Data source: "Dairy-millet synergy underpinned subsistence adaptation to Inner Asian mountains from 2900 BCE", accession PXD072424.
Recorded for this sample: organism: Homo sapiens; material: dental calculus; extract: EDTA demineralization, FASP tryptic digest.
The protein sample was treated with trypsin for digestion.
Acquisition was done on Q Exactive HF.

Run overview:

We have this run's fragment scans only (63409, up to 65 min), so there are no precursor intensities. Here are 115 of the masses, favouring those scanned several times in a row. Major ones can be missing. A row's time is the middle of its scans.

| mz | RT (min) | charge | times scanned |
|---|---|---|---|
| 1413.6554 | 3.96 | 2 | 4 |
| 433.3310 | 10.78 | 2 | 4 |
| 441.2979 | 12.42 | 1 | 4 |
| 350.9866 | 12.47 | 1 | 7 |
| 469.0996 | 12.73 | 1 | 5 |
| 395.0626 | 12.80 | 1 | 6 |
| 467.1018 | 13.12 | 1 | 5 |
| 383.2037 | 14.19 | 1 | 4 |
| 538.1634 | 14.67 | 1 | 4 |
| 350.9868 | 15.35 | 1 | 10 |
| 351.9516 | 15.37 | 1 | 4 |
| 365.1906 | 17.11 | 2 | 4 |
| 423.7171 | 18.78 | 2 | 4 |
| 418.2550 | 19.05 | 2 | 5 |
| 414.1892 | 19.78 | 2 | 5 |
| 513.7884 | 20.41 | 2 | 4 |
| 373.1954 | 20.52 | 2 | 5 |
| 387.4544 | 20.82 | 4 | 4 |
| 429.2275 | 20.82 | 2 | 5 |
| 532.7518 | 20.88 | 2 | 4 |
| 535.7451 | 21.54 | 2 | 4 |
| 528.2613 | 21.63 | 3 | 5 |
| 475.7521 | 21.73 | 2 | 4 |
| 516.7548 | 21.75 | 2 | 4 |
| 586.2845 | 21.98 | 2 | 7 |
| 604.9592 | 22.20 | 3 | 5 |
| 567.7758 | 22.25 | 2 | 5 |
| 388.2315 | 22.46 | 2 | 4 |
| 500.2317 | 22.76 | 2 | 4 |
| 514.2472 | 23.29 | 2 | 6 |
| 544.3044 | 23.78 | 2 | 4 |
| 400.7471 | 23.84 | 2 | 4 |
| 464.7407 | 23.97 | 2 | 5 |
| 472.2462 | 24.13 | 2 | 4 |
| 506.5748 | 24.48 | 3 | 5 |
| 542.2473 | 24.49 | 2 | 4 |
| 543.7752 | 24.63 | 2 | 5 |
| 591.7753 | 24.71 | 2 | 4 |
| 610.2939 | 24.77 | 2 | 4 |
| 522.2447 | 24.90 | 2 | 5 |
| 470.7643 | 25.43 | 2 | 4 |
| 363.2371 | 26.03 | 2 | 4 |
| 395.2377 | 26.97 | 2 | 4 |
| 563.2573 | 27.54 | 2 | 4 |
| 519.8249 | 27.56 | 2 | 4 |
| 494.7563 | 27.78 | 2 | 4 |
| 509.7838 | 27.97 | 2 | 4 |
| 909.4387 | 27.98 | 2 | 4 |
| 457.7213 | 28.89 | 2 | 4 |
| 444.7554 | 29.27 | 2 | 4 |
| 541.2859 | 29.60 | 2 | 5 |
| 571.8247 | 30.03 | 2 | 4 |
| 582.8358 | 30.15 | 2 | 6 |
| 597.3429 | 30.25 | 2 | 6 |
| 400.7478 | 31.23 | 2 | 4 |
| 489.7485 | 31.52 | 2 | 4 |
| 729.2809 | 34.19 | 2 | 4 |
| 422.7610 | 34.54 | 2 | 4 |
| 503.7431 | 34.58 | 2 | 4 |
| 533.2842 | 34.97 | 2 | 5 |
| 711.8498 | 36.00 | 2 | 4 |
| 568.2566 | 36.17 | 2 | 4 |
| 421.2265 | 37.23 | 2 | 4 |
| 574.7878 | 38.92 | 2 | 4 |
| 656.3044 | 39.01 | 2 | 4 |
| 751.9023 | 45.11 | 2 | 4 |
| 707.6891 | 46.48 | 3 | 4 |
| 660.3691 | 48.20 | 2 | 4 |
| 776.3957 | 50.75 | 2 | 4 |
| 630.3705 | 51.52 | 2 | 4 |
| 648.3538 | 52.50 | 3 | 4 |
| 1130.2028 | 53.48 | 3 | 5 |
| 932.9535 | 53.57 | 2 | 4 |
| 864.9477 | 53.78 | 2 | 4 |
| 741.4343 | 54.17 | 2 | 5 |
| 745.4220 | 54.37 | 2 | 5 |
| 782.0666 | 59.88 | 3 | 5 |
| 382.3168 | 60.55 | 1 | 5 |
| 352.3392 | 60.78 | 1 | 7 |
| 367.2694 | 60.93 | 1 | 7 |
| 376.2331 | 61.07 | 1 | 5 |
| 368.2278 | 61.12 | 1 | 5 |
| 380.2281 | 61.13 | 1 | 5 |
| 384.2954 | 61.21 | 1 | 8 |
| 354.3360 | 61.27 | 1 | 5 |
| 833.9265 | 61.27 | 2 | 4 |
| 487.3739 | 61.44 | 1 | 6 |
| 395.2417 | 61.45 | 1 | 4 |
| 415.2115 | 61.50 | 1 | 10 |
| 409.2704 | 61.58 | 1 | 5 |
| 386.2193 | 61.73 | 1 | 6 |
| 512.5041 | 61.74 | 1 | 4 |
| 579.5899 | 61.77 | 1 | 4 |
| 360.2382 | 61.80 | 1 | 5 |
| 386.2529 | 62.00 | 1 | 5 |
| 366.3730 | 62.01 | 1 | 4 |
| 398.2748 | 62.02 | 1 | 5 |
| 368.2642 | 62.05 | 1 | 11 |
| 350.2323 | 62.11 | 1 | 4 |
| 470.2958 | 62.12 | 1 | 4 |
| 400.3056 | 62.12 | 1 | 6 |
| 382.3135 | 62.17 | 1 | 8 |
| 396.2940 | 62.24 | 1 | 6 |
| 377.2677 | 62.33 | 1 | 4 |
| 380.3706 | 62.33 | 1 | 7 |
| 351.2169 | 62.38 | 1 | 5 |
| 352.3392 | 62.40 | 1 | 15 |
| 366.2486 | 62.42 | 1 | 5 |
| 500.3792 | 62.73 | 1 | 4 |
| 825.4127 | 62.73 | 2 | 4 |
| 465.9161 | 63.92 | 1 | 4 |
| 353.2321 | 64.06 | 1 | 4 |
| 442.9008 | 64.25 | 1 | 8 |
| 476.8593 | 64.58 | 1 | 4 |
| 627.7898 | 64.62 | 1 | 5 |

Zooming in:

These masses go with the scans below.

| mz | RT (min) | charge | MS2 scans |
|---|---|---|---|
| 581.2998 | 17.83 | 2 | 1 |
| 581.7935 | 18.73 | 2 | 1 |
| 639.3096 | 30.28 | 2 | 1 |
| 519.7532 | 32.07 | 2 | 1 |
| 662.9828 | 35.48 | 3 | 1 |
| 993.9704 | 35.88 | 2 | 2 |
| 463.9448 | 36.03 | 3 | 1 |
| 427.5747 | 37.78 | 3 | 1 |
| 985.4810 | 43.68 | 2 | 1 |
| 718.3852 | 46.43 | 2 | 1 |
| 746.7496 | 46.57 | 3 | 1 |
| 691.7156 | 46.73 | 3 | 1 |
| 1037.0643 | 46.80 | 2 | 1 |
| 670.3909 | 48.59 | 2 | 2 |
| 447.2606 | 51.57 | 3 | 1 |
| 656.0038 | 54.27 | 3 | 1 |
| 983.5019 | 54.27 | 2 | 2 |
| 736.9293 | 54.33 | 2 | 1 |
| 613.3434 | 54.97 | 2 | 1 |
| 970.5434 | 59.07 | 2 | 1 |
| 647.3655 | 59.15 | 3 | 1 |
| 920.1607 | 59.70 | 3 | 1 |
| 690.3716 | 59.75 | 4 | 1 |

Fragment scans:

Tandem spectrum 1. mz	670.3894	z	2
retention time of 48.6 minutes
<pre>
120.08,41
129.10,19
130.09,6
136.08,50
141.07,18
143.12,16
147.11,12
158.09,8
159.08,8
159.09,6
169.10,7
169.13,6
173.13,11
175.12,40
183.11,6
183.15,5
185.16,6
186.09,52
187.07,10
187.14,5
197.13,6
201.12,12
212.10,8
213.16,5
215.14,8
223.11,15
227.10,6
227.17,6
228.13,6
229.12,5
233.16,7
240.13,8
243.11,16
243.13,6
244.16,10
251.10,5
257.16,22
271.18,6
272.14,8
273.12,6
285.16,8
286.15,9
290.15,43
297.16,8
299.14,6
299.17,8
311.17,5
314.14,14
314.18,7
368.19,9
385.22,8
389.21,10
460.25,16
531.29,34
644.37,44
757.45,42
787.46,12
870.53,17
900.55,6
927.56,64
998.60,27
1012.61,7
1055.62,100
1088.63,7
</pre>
Proposed peptides:
#1 GGAVGAGLLLAAVDR | 0.99
Annotation: 158.09 -> a(3), 175.12 -> y(1), 186.09 -> b(3), 227.17 -> int(LL), 228.13 -> int(GAV), 257.16 -> a(4), 272.14 -> y(2)-H2O, 273.12 -> y(2)-NH3, 285.16 -> b(4), 290.15 -> y(2), 299.17 -> int(AVGA), 389.21 -> y(3), 460.25 -> y(4), 531.29 -> y(5), 644.37 -> y(6), 757.45 -> y(7), 870.53 -> y(8), 927.56 -> y(9), 998.60 -> y(10), 1055.62 -> y(11)

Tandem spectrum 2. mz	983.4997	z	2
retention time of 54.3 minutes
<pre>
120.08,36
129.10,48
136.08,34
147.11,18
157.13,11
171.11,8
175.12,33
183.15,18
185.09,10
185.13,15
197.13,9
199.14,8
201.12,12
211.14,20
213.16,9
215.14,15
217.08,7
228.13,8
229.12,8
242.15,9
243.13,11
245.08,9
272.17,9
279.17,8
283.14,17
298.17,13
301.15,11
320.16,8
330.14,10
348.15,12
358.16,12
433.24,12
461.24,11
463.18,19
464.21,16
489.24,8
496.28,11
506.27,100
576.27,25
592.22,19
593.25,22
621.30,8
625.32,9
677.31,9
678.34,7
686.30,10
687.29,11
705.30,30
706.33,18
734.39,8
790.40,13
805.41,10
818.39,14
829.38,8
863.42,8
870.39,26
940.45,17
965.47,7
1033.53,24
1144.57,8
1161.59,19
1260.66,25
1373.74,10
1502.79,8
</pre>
Proposed peptides:
#1 N(deam)GKYEIVQGLEIDPFSR | 0.98
Annotation: 120.08 -> imm. F, 136.08 -> imm. Y, 171.11 -> int(GL), 175.12 -> y(1), 201.12 -> int(ID-CO), 213.16 -> int(IV), 215.14 -> int(EI-CO), 228.13 -> int(VQ), 229.12 -> int(ID), 243.13 -> int(EI), 283.14 -> b(3)-H2O, 301.15 -> b(3), 358.16 -> int(EID), 464.21 -> b(4), 489.24 -> y(4)-NH3, 506.27 -> y(4), 593.25 -> b(5), 621.30 -> y(5), 706.33 -> b(6), 734.39 -> y(6), 805.41 -> b(7), 863.42 -> y(7), 1033.53 -> y(9), 1144.57 -> y(10)-NH3, 1161.59 -> y(10), 1260.66 -> y(11), 1373.74 -> y(12), 1502.79 -> y(13)

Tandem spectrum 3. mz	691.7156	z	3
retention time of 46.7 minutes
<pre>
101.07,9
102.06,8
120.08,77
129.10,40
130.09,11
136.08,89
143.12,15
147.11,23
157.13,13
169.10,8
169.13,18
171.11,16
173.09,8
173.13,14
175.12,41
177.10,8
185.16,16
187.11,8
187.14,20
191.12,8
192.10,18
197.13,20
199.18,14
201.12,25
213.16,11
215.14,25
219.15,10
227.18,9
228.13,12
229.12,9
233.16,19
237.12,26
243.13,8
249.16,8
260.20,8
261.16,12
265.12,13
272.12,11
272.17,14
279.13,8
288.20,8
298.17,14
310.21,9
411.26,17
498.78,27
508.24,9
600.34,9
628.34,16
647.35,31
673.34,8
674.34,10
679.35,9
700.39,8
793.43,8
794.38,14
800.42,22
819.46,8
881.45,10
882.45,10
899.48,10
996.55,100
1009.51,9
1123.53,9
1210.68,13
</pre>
Proposed peptides:
#1 YTDGVLTLTIPVAEEAKPR | 0.90
Annotation: 102.06 -> imm. E, 136.08 -> imm. Y, 175.12 -> y(1), 237.12 -> a(2), 265.12 -> b(2), 272.12 -> int(DGV), 272.17 -> y(2), 310.21 -> int(IPV), 411.26 -> int(TIPV), 498.78 -> y(9)^2+, 600.34 -> y(5), 800.42 -> y(7), 996.55 -> y(9), 1210.68 -> y(11)

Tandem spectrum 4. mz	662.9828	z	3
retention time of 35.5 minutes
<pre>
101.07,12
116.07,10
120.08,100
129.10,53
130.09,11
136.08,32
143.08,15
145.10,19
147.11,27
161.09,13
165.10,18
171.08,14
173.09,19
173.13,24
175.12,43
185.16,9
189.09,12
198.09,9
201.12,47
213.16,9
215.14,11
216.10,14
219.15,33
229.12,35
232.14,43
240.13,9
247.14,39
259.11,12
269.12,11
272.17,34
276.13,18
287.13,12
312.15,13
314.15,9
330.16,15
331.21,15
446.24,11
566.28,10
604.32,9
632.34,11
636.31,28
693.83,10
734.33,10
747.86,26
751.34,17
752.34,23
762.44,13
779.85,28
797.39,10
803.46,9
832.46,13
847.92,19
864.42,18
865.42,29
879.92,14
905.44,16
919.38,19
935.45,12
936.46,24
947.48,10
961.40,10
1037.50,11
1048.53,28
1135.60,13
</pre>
Proposed peptides:
#1 VETVGDDISWMRPGPDGR | 0.90
Annotation: 175.12 -> y(1), 201.12 -> a(2), 229.12 -> b(2), 232.14 -> y(2), 312.15 -> b(3)-H2O, 330.16 -> b(3), 636.31 -> y(11)^2+, 693.83 -> y(12)^2+, 779.85 -> y(14)^2+, 879.92 -> y(16)^2+

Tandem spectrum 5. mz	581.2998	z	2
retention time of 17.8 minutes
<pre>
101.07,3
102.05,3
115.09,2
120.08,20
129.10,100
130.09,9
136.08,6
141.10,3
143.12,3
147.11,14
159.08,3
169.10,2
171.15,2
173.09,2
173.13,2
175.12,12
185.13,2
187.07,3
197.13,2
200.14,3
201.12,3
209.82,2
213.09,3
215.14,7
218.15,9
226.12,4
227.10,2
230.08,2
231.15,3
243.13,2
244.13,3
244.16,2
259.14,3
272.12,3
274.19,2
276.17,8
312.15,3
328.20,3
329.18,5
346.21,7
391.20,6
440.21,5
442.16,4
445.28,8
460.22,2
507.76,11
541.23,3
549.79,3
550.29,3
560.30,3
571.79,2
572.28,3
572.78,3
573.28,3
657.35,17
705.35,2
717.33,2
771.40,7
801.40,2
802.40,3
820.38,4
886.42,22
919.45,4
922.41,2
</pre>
Proposed peptides:
#1 FKDNPDVQAK | 0.99
Annotation: 101.07 -> imm. Q, 120.08 -> imm. F, 129.10 -> y(1)-H2O, 130.09 -> y(1)-NH3, 147.11 -> y(1), 200.14 -> y(2)-H2O, 201.12 -> y(2)-NH3, 218.15 -> y(2), 259.14 -> b(2)-NH3, 276.17 -> b(2), 312.15 -> int(PDV), 328.20 -> y(3)-H2O, 329.18 -> y(6)^2+, 346.21 -> y(3), 391.20 -> b(3), 440.21 -> int(PDVQ), 442.16 -> int(DNPD), 445.28 -> y(4), 507.76 -> y(9)^2+, 572.78 -> precursor-NH3^2+, 573.28 -> precursor-NH3^2+ M+1, 657.35 -> y(6), 771.40 -> y(7), 886.42 -> y(8)

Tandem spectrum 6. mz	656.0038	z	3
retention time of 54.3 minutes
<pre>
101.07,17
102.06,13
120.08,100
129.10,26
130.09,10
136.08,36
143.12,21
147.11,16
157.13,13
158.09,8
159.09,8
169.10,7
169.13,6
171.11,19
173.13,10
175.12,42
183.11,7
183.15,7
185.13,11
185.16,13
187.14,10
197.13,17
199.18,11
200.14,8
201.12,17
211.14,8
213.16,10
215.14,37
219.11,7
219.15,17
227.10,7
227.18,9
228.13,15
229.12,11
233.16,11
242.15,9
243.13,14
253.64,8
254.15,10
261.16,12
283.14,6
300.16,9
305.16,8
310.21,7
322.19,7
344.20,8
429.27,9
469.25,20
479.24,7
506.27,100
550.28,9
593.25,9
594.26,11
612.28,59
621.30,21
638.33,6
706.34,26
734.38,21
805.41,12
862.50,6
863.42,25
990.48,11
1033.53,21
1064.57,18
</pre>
Same neutral mass as scan 2, in a different charge state and at about the same time. Recurring here: that scan's b(6), b(7), y(1), y(4), y(5), y(6), y(7) and y(9).
Proposed peptides:
#1 N(deam)GKYEIVQGLEIDPFSR | 0.95
Annotation: 101.07 -> imm. Q, 102.06 -> imm. E, 120.08 -> imm. F, 136.08 -> imm. Y, 143.12 -> int(GL-CO), 158.09 -> y(1)-NH3, 171.11 -> int(GL), 175.12 -> y(1), 185.16 -> int(IV-CO), 200.14 -> int(VQ-CO), 201.12 -> int(ID-CO), 213.16 -> int(IV), 215.14 -> int(EI-CO), 228.13 -> int(VQ), 229.12 -> int(ID), 243.13 -> int(EI), 253.64 -> y(4)^2+, 283.14 -> b(3)-H2O, 300.16 -> int(GLE), 506.27 -> y(4), 593.25 -> b(5), 621.30 -> y(5), 706.34 -> b(6), 734.38 -> y(6), 805.41 -> b(7), 863.42 -> y(7), 990.48 -> b(9), 1033.53 -> y(9)

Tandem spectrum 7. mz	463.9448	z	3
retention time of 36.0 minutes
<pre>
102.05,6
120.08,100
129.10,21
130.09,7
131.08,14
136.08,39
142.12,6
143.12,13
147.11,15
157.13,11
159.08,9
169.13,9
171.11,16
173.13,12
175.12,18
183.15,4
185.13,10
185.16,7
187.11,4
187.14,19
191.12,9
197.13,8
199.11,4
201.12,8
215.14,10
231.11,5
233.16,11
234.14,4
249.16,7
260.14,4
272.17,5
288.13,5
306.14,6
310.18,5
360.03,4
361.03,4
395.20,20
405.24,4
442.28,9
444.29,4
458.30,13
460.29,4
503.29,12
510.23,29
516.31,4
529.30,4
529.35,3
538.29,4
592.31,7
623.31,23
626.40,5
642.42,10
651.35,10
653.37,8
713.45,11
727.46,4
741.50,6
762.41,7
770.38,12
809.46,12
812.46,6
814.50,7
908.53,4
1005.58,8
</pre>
Proposed peptides:
#1 VAITPVGVHELVR | 0.90
Annotation: 102.05 -> imm. E, 143.12 -> a(2), 171.11 -> b(2), 175.12 -> y(1), 405.24 -> y(7)^2+, 503.29 -> y(9)^2+, 516.31 -> y(4), 653.37 -> y(5), 809.46 -> y(7), 908.53 -> y(8), 1005.58 -> y(9)

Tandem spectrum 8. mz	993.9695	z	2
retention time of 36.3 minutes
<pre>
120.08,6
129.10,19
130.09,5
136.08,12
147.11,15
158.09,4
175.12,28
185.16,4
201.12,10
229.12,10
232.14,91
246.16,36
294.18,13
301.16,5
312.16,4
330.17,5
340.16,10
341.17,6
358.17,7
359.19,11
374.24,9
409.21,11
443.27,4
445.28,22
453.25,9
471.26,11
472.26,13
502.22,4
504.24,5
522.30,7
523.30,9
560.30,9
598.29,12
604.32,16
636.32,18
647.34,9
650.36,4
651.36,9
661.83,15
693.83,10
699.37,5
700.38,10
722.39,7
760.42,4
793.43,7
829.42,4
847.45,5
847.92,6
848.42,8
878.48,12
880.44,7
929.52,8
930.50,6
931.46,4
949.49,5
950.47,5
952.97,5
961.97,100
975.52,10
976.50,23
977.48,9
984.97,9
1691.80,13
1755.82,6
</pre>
The same neutral mass as scan 4, at another charge. Shared peaks include scan 4's b(2), b(3), y(1), y(2), y(11)^2+ and y(12)^2+.
Proposed peptides:
#1 VETVGDDISWMRPGPDGR | 0.90
Annotation: 158.09 -> y(1)-NH3, 175.12 -> y(1), 201.12 -> a(2), 229.12 -> b(2), 232.14 -> y(2), 312.16 -> b(3)-H2O, 330.17 -> b(3), 598.29 -> y(6), 636.32 -> y(11)^2+, 693.83 -> y(12)^2+, 984.97 -> precursor-H2O^2+, 1755.82 -> b(16)

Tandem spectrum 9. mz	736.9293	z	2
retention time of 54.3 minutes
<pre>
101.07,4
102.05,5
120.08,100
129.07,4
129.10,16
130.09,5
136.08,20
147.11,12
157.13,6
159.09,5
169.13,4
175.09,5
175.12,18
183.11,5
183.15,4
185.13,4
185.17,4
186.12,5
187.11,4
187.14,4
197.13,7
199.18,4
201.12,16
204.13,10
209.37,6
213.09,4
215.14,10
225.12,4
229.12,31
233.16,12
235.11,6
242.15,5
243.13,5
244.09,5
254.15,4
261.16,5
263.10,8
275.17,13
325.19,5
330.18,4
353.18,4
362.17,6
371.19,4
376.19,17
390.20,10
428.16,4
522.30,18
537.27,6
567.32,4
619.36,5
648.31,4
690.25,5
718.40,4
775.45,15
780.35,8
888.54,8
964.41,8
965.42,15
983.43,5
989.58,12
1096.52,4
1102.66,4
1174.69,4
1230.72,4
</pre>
Proposed peptides:
#1 ELGALTIGVVTRPF | 0.90
Annotation: 102.05 -> a(1), 120.08 -> imm. F, 215.14 -> a(2), 225.12 -> b(2)-H2O, 242.15 -> int(LGA), 243.13 -> b(2), 353.18 -> b(4)-H2O, 371.19 -> b(4), 567.32 -> b(6)-H2O, 619.36 -> y(5), 775.45 -> y(7), 888.54 -> y(8), 989.58 -> y(9), 1102.66 -> y(10), 1230.72 -> y(12)

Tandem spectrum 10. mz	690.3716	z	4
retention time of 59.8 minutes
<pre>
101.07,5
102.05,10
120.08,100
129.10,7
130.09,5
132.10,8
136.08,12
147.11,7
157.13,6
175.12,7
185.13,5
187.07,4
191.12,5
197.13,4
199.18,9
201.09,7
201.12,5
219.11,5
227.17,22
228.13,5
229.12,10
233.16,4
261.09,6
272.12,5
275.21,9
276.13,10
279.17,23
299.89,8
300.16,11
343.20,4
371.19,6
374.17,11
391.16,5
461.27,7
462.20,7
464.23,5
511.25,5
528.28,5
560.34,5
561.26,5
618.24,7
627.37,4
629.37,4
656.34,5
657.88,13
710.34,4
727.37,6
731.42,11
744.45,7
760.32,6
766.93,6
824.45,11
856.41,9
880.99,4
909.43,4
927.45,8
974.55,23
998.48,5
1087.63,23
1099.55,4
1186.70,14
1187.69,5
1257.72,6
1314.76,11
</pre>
Proposed peptides:
#1 AGLTNAQAEAALDAFGAVITEALVADKK | 0.99
Annotation: 101.07 -> a(2), 102.05 -> imm. E, 120.08 -> imm. F, 129.10 -> y(1)-H2O, 130.09 -> y(1)-NH3, 147.11 -> y(1), 157.13 -> int(AL-CO), 185.13 -> int(AL), 187.07 -> int(DA), 191.12 -> int(AF-CO), 201.09 -> int(AE), 201.12 -> int(LD-CO), 219.11 -> int(AF), 228.13 -> int(GAV), 229.12 -> int(LD), 272.12 -> int(AEA), 275.21 -> y(2), 276.13 -> int(AFG), 300.16 -> int(ALD), 343.20 -> b(4), 371.19 -> int(AALD), 391.16 -> int(DAFG), 461.27 -> y(4), 511.25 -> b(6)-NH3, 528.28 -> b(6), 560.34 -> y(5), 629.37 -> y(12)^2+, 656.34 -> b(7), 657.88 -> y(13)^2+, 710.34 -> b(8)-NH3, 727.37 -> b(8), 731.42 -> y(14)^2+, 766.93 -> y(15)^2+, 824.45 -> y(16)^2+, 856.41 -> b(9), 880.99 -> y(17)^2+, 909.43 -> b(10)-H2O, 927.45 -> b(10), 974.55 -> y(9), 998.48 -> b(11), 1087.63 -> y(10), 1186.70 -> y(11), 1257.72 -> y(12), 1314.76 -> y(13)

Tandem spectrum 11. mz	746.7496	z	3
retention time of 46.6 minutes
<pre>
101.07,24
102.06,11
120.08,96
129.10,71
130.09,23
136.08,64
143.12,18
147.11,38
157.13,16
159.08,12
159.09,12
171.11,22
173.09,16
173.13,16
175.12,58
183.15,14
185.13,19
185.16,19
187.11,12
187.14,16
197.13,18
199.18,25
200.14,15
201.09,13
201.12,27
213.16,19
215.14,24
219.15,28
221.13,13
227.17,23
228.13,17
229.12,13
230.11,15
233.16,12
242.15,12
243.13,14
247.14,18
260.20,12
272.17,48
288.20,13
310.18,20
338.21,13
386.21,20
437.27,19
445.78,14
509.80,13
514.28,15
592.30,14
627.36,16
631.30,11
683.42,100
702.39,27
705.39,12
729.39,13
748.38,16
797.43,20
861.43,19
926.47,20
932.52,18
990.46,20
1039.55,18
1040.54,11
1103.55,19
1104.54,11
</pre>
Proposed peptides:
#1 QAKPVIVATQVLESM(ox)IQNPR | 0.85
Annotation: 101.07 -> a(1), 102.06 -> imm. E, 175.12 -> y(1), 272.17 -> y(2), 386.21 -> y(3), 445.78 -> b(9)-H2O^2+, 509.80 -> b(10)-H2O^2+, 514.28 -> y(4), 627.36 -> y(5), 797.43 -> b(15)-H2O^2+, 861.43 -> y(7), 926.47 -> y(8)-CH4SO, 990.46 -> y(8), 1039.55 -> y(9)-CH4SO, 1103.55 -> y(9)

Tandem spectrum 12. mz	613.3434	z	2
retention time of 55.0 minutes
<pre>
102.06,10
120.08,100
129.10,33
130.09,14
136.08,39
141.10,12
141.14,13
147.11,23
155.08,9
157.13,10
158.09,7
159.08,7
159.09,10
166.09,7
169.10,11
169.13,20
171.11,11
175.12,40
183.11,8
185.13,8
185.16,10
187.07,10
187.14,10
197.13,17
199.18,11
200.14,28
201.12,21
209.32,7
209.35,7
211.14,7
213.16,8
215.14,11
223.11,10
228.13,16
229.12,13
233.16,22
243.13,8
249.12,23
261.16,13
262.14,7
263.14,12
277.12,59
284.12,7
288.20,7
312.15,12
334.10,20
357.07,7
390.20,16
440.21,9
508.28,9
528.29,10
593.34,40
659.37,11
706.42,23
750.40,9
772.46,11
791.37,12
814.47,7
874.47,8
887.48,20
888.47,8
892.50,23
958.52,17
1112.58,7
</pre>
Proposed peptides:
#1 LGPADLEELIR | 0.90
Annotation: 102.06 -> imm. E, 158.09 -> y(1)-NH3, 171.11 -> b(2), 175.12 -> y(1), 288.20 -> y(2), 528.29 -> y(9)^2+, 659.37 -> y(5), 772.46 -> y(6), 887.48 -> y(7), 958.52 -> y(8)

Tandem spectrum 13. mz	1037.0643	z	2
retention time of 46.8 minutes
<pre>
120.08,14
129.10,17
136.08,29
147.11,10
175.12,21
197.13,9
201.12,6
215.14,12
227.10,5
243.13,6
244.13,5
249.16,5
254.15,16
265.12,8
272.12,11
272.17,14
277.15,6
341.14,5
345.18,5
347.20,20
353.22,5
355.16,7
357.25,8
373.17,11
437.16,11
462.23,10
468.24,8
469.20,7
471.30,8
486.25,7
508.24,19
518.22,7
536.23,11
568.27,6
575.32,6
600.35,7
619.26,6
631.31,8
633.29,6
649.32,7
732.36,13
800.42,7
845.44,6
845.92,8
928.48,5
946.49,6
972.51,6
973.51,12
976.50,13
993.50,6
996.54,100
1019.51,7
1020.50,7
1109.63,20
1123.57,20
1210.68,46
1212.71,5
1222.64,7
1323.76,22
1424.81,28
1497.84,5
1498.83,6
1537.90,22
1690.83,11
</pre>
The same neutral mass as scan 3, at another charge and at about the same time. The peaks in common include scan 3's b(2), y(1), y(5), y(7), y(9) and y(11).
Proposed peptides:
#1 YTDGVLTLTIPVAEEAKPR | 0.99
Annotation: 136.08 -> imm. Y, 175.12 -> y(1), 197.13 -> int(PV), 215.14 -> int(LT), 265.12 -> b(2), 272.12 -> int(DGV), 373.17 -> int(TDGV), 437.16 -> b(4), 471.30 -> y(4), 508.24 -> a(5), 518.22 -> b(5)-H2O, 536.23 -> b(5), 600.35 -> y(5), 631.31 -> b(6)-H2O, 649.32 -> b(6), 732.36 -> b(7)-H2O, 800.42 -> y(7), 845.44 -> b(8)-H2O, 946.49 -> b(9)-H2O, 996.54 -> y(9), 1109.63 -> y(10), 1210.68 -> y(11), 1323.76 -> y(12), 1424.81 -> y(13), 1537.90 -> y(14)

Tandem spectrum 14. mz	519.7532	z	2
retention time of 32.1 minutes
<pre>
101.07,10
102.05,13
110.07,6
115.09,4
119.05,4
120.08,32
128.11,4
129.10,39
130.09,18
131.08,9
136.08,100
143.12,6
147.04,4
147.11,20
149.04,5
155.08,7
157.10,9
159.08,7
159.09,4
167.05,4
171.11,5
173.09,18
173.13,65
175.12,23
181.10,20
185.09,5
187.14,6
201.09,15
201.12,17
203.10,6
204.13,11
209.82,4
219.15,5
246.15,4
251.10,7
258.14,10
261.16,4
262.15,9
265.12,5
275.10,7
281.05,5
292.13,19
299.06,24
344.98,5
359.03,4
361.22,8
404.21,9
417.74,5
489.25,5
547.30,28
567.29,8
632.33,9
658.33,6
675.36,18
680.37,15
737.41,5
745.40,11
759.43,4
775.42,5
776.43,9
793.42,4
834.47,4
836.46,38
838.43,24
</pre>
Proposed peptides: unidentified

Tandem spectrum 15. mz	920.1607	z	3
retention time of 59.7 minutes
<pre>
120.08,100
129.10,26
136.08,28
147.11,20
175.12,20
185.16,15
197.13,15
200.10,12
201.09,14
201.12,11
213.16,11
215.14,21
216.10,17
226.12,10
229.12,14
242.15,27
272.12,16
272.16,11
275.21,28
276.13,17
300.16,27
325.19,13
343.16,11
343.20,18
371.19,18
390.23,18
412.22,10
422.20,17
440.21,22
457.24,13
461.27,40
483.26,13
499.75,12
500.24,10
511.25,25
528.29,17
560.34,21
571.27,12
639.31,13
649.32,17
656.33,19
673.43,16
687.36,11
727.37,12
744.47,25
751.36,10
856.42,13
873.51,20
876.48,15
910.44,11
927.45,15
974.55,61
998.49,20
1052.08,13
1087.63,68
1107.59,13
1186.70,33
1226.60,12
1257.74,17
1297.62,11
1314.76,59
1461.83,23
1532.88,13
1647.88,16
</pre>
The same neutral mass as scan 10, at another charge and at about the same time. Shared peaks include that scan's y(2), y(4), y(5), y(9), y(10), y(11), y(12) and y(13).
Proposed peptides:
#1 AGLTNAQAEAALDAFGAVITEALVADKK | 0.99
Annotation: 120.08 -> imm. F, 129.10 -> y(1)-H2O, 147.11 -> y(1), 185.16 -> int(VI-CO), 197.13 -> int(LT-H2O), 200.10 -> int(AQ), 201.09 -> int(AE), 201.12 -> int(LD-CO), 213.16 -> int(VI), 215.14 -> int(LT), 216.10 -> int(TN), 229.12 -> int(LD), 242.15 -> b(3), 272.12 -> int(AEA), 272.16 -> y(5)-NH3^2+, 275.21 -> y(2), 276.13 -> int(AFG), 300.16 -> int(ALD), 325.19 -> b(4)-H2O, 343.16 -> int(AEAA), 343.20 -> b(4), 371.19 -> int(AALD), 390.23 -> y(3), 440.21 -> b(5)-NH3, 457.24 -> b(5), 461.27 -> y(4), 511.25 -> b(6)-NH3, 528.29 -> b(6), 560.34 -> y(5), 639.31 -> b(7)-NH3, 656.33 -> b(7), 673.43 -> y(6), 727.37 -> b(8), 744.47 -> y(7), 856.42 -> b(9), 873.51 -> y(8), 910.44 -> b(10)-NH3, 927.45 -> b(10), 974.55 -> y(9), 998.49 -> b(11), 1052.08 -> y(21)^2+, 1087.63 -> y(10), 1107.59 -> y(22)-NH3^2+, 1186.70 -> y(11), 1226.60 -> b(13), 1257.74 -> y(12), 1297.62 -> b(14), 1314.76 -> y(13), 1461.83 -> y(14), 1532.88 -> y(15), 1647.88 -> y(16)

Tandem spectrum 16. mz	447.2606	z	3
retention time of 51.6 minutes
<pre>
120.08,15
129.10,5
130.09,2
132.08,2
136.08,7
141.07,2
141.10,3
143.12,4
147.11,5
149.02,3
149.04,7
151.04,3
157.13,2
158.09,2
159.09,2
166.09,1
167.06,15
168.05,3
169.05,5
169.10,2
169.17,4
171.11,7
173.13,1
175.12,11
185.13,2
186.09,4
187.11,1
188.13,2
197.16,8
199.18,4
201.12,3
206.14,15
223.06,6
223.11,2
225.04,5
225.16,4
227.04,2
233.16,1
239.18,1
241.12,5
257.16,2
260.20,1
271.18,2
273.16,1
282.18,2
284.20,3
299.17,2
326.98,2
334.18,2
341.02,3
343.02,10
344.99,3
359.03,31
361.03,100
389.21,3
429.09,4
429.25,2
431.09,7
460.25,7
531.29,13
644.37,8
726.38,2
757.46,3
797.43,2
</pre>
Same neutral mass as scan 1, at another charge, but 3 min later. Recurring here: that scan's b(3), y(1), y(3), y(4), y(5), y(6) and y(7).
Proposed peptides:
#1 GGAVGAGLLLAAVDR | 0.90
Annotation: 158.09 -> a(3), 175.12 -> y(1), 186.09 -> b(3), 389.21 -> y(3), 460.25 -> y(4), 531.29 -> y(5), 644.37 -> y(6), 757.46 -> y(7)

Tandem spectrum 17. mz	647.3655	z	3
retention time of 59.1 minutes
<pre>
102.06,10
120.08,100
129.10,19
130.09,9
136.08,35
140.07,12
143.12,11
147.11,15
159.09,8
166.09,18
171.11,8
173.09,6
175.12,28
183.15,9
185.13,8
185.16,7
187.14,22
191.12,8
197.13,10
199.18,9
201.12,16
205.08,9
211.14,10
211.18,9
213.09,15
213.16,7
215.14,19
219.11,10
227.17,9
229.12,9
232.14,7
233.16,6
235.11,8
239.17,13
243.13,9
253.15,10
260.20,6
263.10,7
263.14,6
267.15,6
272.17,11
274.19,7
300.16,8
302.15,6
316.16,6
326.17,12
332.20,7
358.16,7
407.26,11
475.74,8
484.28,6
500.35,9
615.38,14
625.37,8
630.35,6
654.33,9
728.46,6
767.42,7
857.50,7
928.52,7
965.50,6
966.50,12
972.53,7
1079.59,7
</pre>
Proposed peptides:
#1 FAPPLVITEDEIDLIVR | 0.99
Annotation: 102.06 -> imm. E, 120.08 -> imm. F, 175.12 -> y(1), 191.12 -> a(2), 219.11 -> b(2), 274.19 -> y(2), 316.16 -> b(3), 407.26 -> int(PPLV), 500.35 -> y(4), 615.38 -> y(5), 625.37 -> b(6), 728.46 -> y(6), 857.50 -> y(7), 972.53 -> y(8)

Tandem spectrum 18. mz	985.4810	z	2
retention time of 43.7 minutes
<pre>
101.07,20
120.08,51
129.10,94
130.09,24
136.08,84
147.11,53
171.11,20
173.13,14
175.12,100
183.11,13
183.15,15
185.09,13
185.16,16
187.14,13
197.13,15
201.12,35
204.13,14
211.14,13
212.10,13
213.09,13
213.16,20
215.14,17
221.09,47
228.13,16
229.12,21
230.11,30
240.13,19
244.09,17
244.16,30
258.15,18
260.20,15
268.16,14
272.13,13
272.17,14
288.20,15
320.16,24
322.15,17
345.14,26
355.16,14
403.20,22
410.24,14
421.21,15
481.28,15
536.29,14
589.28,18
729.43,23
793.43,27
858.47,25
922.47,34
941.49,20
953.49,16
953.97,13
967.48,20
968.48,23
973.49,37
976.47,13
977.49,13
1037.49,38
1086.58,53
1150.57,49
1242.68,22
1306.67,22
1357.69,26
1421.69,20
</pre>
Proposed peptides:
#1 YGVTQDGVLDEGSLTIM(ox)R | 0.99
Annotation: 101.07 -> imm. Q, 136.08 -> imm. Y, 175.12 -> y(1), 221.09 -> b(2), 240.13 -> int(GVT-H2O), 258.15 -> int(GVT), 320.16 -> b(3), 322.15 -> y(2), 345.14 -> int(TQD), 403.20 -> b(4)-H2O, 421.21 -> b(4), 536.29 -> y(4), 729.43 -> y(7)-CH4SO, 793.43 -> y(7), 858.47 -> y(8)-CH4SO, 922.47 -> y(8), 973.49 -> y(9)-CH4SO, 976.47 -> precursor-H2O^2+, 1037.49 -> y(9), 1086.58 -> y(10)-CH4SO, 1150.57 -> y(10), 1306.67 -> y(12), 1357.69 -> y(13)-CH4SO, 1421.69 -> y(13)

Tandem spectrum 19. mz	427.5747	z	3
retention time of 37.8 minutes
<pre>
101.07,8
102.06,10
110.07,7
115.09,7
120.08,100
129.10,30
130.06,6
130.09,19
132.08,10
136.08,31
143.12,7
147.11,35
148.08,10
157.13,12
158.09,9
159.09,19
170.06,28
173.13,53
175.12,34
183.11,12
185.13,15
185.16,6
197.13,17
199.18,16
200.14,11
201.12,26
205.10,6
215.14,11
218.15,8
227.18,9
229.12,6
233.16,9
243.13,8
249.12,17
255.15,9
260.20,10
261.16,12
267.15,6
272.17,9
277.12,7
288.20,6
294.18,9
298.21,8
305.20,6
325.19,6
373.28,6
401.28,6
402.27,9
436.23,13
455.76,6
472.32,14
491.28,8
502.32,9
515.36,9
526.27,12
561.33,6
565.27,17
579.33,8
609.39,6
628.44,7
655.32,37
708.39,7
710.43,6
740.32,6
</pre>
Proposed peptides:
#1 WLAAETHALLR | 0.99
Annotation: 102.06 -> imm. E, 110.07 -> imm. H, 158.09 -> y(1)-NH3, 159.09 -> imm. W, 175.12 -> y(1), 272.17 -> a(2), 288.20 -> y(2), 305.20 -> y(5)^2+, 401.28 -> y(3), 455.76 -> y(8)^2+, 472.32 -> y(4), 491.28 -> y(9)^2+, 609.39 -> y(5), 710.43 -> y(6)

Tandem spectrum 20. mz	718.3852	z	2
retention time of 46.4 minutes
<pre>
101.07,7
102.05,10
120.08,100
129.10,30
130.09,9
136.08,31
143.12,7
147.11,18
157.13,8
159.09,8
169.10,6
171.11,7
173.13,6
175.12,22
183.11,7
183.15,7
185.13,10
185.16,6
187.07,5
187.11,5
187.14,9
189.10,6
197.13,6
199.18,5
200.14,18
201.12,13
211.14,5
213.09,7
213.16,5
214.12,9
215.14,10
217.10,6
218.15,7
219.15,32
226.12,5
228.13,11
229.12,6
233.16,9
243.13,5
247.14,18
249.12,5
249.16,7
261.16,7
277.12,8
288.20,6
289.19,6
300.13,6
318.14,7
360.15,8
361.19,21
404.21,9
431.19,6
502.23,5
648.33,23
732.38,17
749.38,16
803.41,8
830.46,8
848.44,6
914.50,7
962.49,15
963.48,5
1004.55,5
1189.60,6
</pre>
Proposed peptides:
#1 FVNINVTPFDAAK | 0.99
Annotation: 120.08 -> imm. F, 129.10 -> y(1)-H2O, 130.09 -> y(1)-NH3, 147.11 -> y(1), 187.07 -> int(DA), 200.14 -> y(2)-H2O, 201.12 -> y(2)-NH3, 214.12 -> int(VN), 218.15 -> y(2), 219.15 -> a(2), 228.13 -> int(NI), 247.14 -> b(2), 289.19 -> y(3), 360.15 -> int(PFD), 361.19 -> b(3), 404.21 -> y(4), 431.19 -> int(PFDA), 502.23 -> int(PFDAA), 648.33 -> y(6), 749.38 -> y(7), 848.44 -> y(8), 962.49 -> y(9)

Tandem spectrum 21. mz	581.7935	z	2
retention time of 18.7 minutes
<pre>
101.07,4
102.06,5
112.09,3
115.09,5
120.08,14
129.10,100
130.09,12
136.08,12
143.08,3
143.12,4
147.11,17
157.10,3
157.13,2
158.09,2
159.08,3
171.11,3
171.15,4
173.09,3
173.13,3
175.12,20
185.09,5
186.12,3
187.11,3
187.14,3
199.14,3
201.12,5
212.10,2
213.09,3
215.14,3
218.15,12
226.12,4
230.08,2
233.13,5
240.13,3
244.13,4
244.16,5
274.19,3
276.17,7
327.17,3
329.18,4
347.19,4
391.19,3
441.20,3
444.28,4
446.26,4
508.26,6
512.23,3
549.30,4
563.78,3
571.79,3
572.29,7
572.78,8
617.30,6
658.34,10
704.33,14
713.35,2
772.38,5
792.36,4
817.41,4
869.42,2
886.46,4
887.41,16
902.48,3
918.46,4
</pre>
Relative to scan 5, this peptide measures about 0.99 Da heavier. The peaks in common include scan 5's b(2), b(3), y(1) and y(2). Moved by the same mass: scan 5's y(3) to 347.19, y(4) to 446.26, y(6) to 658.34, y(7) to 772.38, y(8) to 887.41.
Proposed peptides:
#1 FKDNPDVQ(deam)AK | 0.99
Annotation: 120.08 -> imm. F, 129.10 -> y(1)-H2O, 130.09 -> y(1)-NH3, 147.11 -> y(1), 201.12 -> y(2)-NH3, 218.15 -> y(2), 276.17 -> b(2), 329.18 -> y(3)-H2O, 347.19 -> y(3), 391.19 -> b(3), 441.20 -> int(PDVQ(deam)), 446.26 -> y(4), 508.26 -> y(9)^2+, 512.23 -> int(PDVQ(deam)A), 572.78 -> precursor-H2O^2+, 658.34 -> y(6), 772.38 -> y(7), 887.41 -> y(8)

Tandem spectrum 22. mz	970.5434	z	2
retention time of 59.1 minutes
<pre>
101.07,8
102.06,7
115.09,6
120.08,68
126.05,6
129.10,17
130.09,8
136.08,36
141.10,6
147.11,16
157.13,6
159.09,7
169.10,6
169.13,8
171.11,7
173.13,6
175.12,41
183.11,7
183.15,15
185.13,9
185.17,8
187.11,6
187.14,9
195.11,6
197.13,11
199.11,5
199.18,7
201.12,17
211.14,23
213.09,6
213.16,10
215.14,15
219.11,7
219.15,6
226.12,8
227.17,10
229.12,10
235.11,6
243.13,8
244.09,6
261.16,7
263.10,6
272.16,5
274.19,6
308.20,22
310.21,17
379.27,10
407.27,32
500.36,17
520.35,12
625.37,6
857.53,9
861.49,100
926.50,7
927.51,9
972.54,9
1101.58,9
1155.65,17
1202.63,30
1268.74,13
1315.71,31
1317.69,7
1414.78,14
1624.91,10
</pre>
Same neutral mass as scan 17, in a different charge state and at about the same time. Recurring here: that scan's b(2), b(6), y(1), y(2), y(4) and y(8).
Proposed peptides:
#1 FAPPLVITEDEIDLIVR | 0.99
Annotation: 102.06 -> imm. E, 120.08 -> imm. F, 141.10 -> int(AP-CO), 169.10 -> int(AP), 175.12 -> y(1), 183.15 -> int(PL-CO), 185.17 -> int(LV-CO), 187.14 -> int(IT-CO), 195.11 -> int(PP), 197.13 -> int(IT-H2O), 199.18 -> int(LI-CO), 201.12 -> int(ID-CO), 211.14 -> int(PL), 213.16 -> int(LV), 215.14 -> int(IT), 219.11 -> b(2), 227.17 -> int(LI), 229.12 -> int(ID), 243.13 -> int(EI), 274.19 -> y(2), 308.20 -> int(PPL), 310.21 -> int(PLV), 407.27 -> int(PPLV), 500.36 -> y(4), 520.35 -> int(PPLVI), 625.37 -> b(6), 861.49 -> y(15)^2+, 972.54 -> y(8), 1101.58 -> y(9), 1202.63 -> y(10), 1315.71 -> y(11), 1414.78 -> y(12), 1624.91 -> y(14)

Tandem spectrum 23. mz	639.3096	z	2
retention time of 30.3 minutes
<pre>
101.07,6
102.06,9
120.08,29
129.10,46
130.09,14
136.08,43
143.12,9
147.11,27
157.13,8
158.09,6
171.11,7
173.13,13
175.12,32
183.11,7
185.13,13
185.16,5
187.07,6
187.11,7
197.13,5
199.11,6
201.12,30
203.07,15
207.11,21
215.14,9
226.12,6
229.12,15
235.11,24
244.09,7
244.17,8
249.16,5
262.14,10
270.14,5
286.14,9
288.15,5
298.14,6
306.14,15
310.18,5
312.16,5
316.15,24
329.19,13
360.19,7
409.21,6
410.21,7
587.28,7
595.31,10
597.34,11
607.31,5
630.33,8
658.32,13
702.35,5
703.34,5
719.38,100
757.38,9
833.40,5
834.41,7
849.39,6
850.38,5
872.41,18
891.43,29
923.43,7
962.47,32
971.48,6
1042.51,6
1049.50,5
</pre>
Proposed peptides:
#1 SDIAGDPTFQAR | 0.99
Annotation: 101.07 -> imm. Q, 120.08 -> imm. F, 158.09 -> y(1)-NH3, 175.12 -> y(1), 203.07 -> b(2), 244.09 -> int(AGD), 288.15 -> a(3), 298.14 -> b(3)-H2O, 316.15 -> b(3), 360.19 -> y(6)^2+, 587.28 -> y(11)-NH3^2+, 719.38 -> y(6), 834.41 -> y(7), 891.43 -> y(8), 962.47 -> y(9)

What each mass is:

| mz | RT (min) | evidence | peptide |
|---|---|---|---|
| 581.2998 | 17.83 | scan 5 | FKDNPDVQAK |
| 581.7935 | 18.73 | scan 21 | FKDNPDVQ(deam)AK |
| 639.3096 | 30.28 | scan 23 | SDIAGDPTFQAR |
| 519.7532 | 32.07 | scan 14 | unknown |
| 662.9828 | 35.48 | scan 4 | VETVGDDISWMRPGPDGR |
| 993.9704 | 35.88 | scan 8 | VETVGDDISWMRPGPDGR |
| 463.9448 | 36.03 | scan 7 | VAITPVGVHELVR |
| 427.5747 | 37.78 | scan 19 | WLAAETHALLR |
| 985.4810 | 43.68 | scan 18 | YGVTQDGVLDEGSLTIM(ox)R |
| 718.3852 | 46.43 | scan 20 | FVNINVTPFDAAK |
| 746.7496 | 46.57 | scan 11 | QAKPVIVATQVLESM(ox)IQNPR |
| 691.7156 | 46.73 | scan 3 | YTDGVLTLTIPVAEEAKPR |
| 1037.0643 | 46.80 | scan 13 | YTDGVLTLTIPVAEEAKPR |
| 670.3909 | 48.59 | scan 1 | GGAVGAGLLLAAVDR |
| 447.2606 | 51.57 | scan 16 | GGAVGAGLLLAAVDR |
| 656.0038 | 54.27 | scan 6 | N(deam)GKYEIVQGLEIDPFSR |
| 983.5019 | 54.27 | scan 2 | N(deam)GKYEIVQGLEIDPFSR |
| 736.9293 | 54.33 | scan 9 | ELGALTIGVVTRPF |
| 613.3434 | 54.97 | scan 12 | LGPADLEELIR |
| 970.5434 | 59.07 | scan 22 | FAPPLVITEDEIDLIVR |
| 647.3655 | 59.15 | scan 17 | FAPPLVITEDEIDLIVR |
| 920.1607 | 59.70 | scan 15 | AGLTNAQAEAALDAFGAVITEALVADKK |
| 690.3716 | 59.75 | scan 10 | AGLTNAQAEAALDAFGAVITEALVADKK |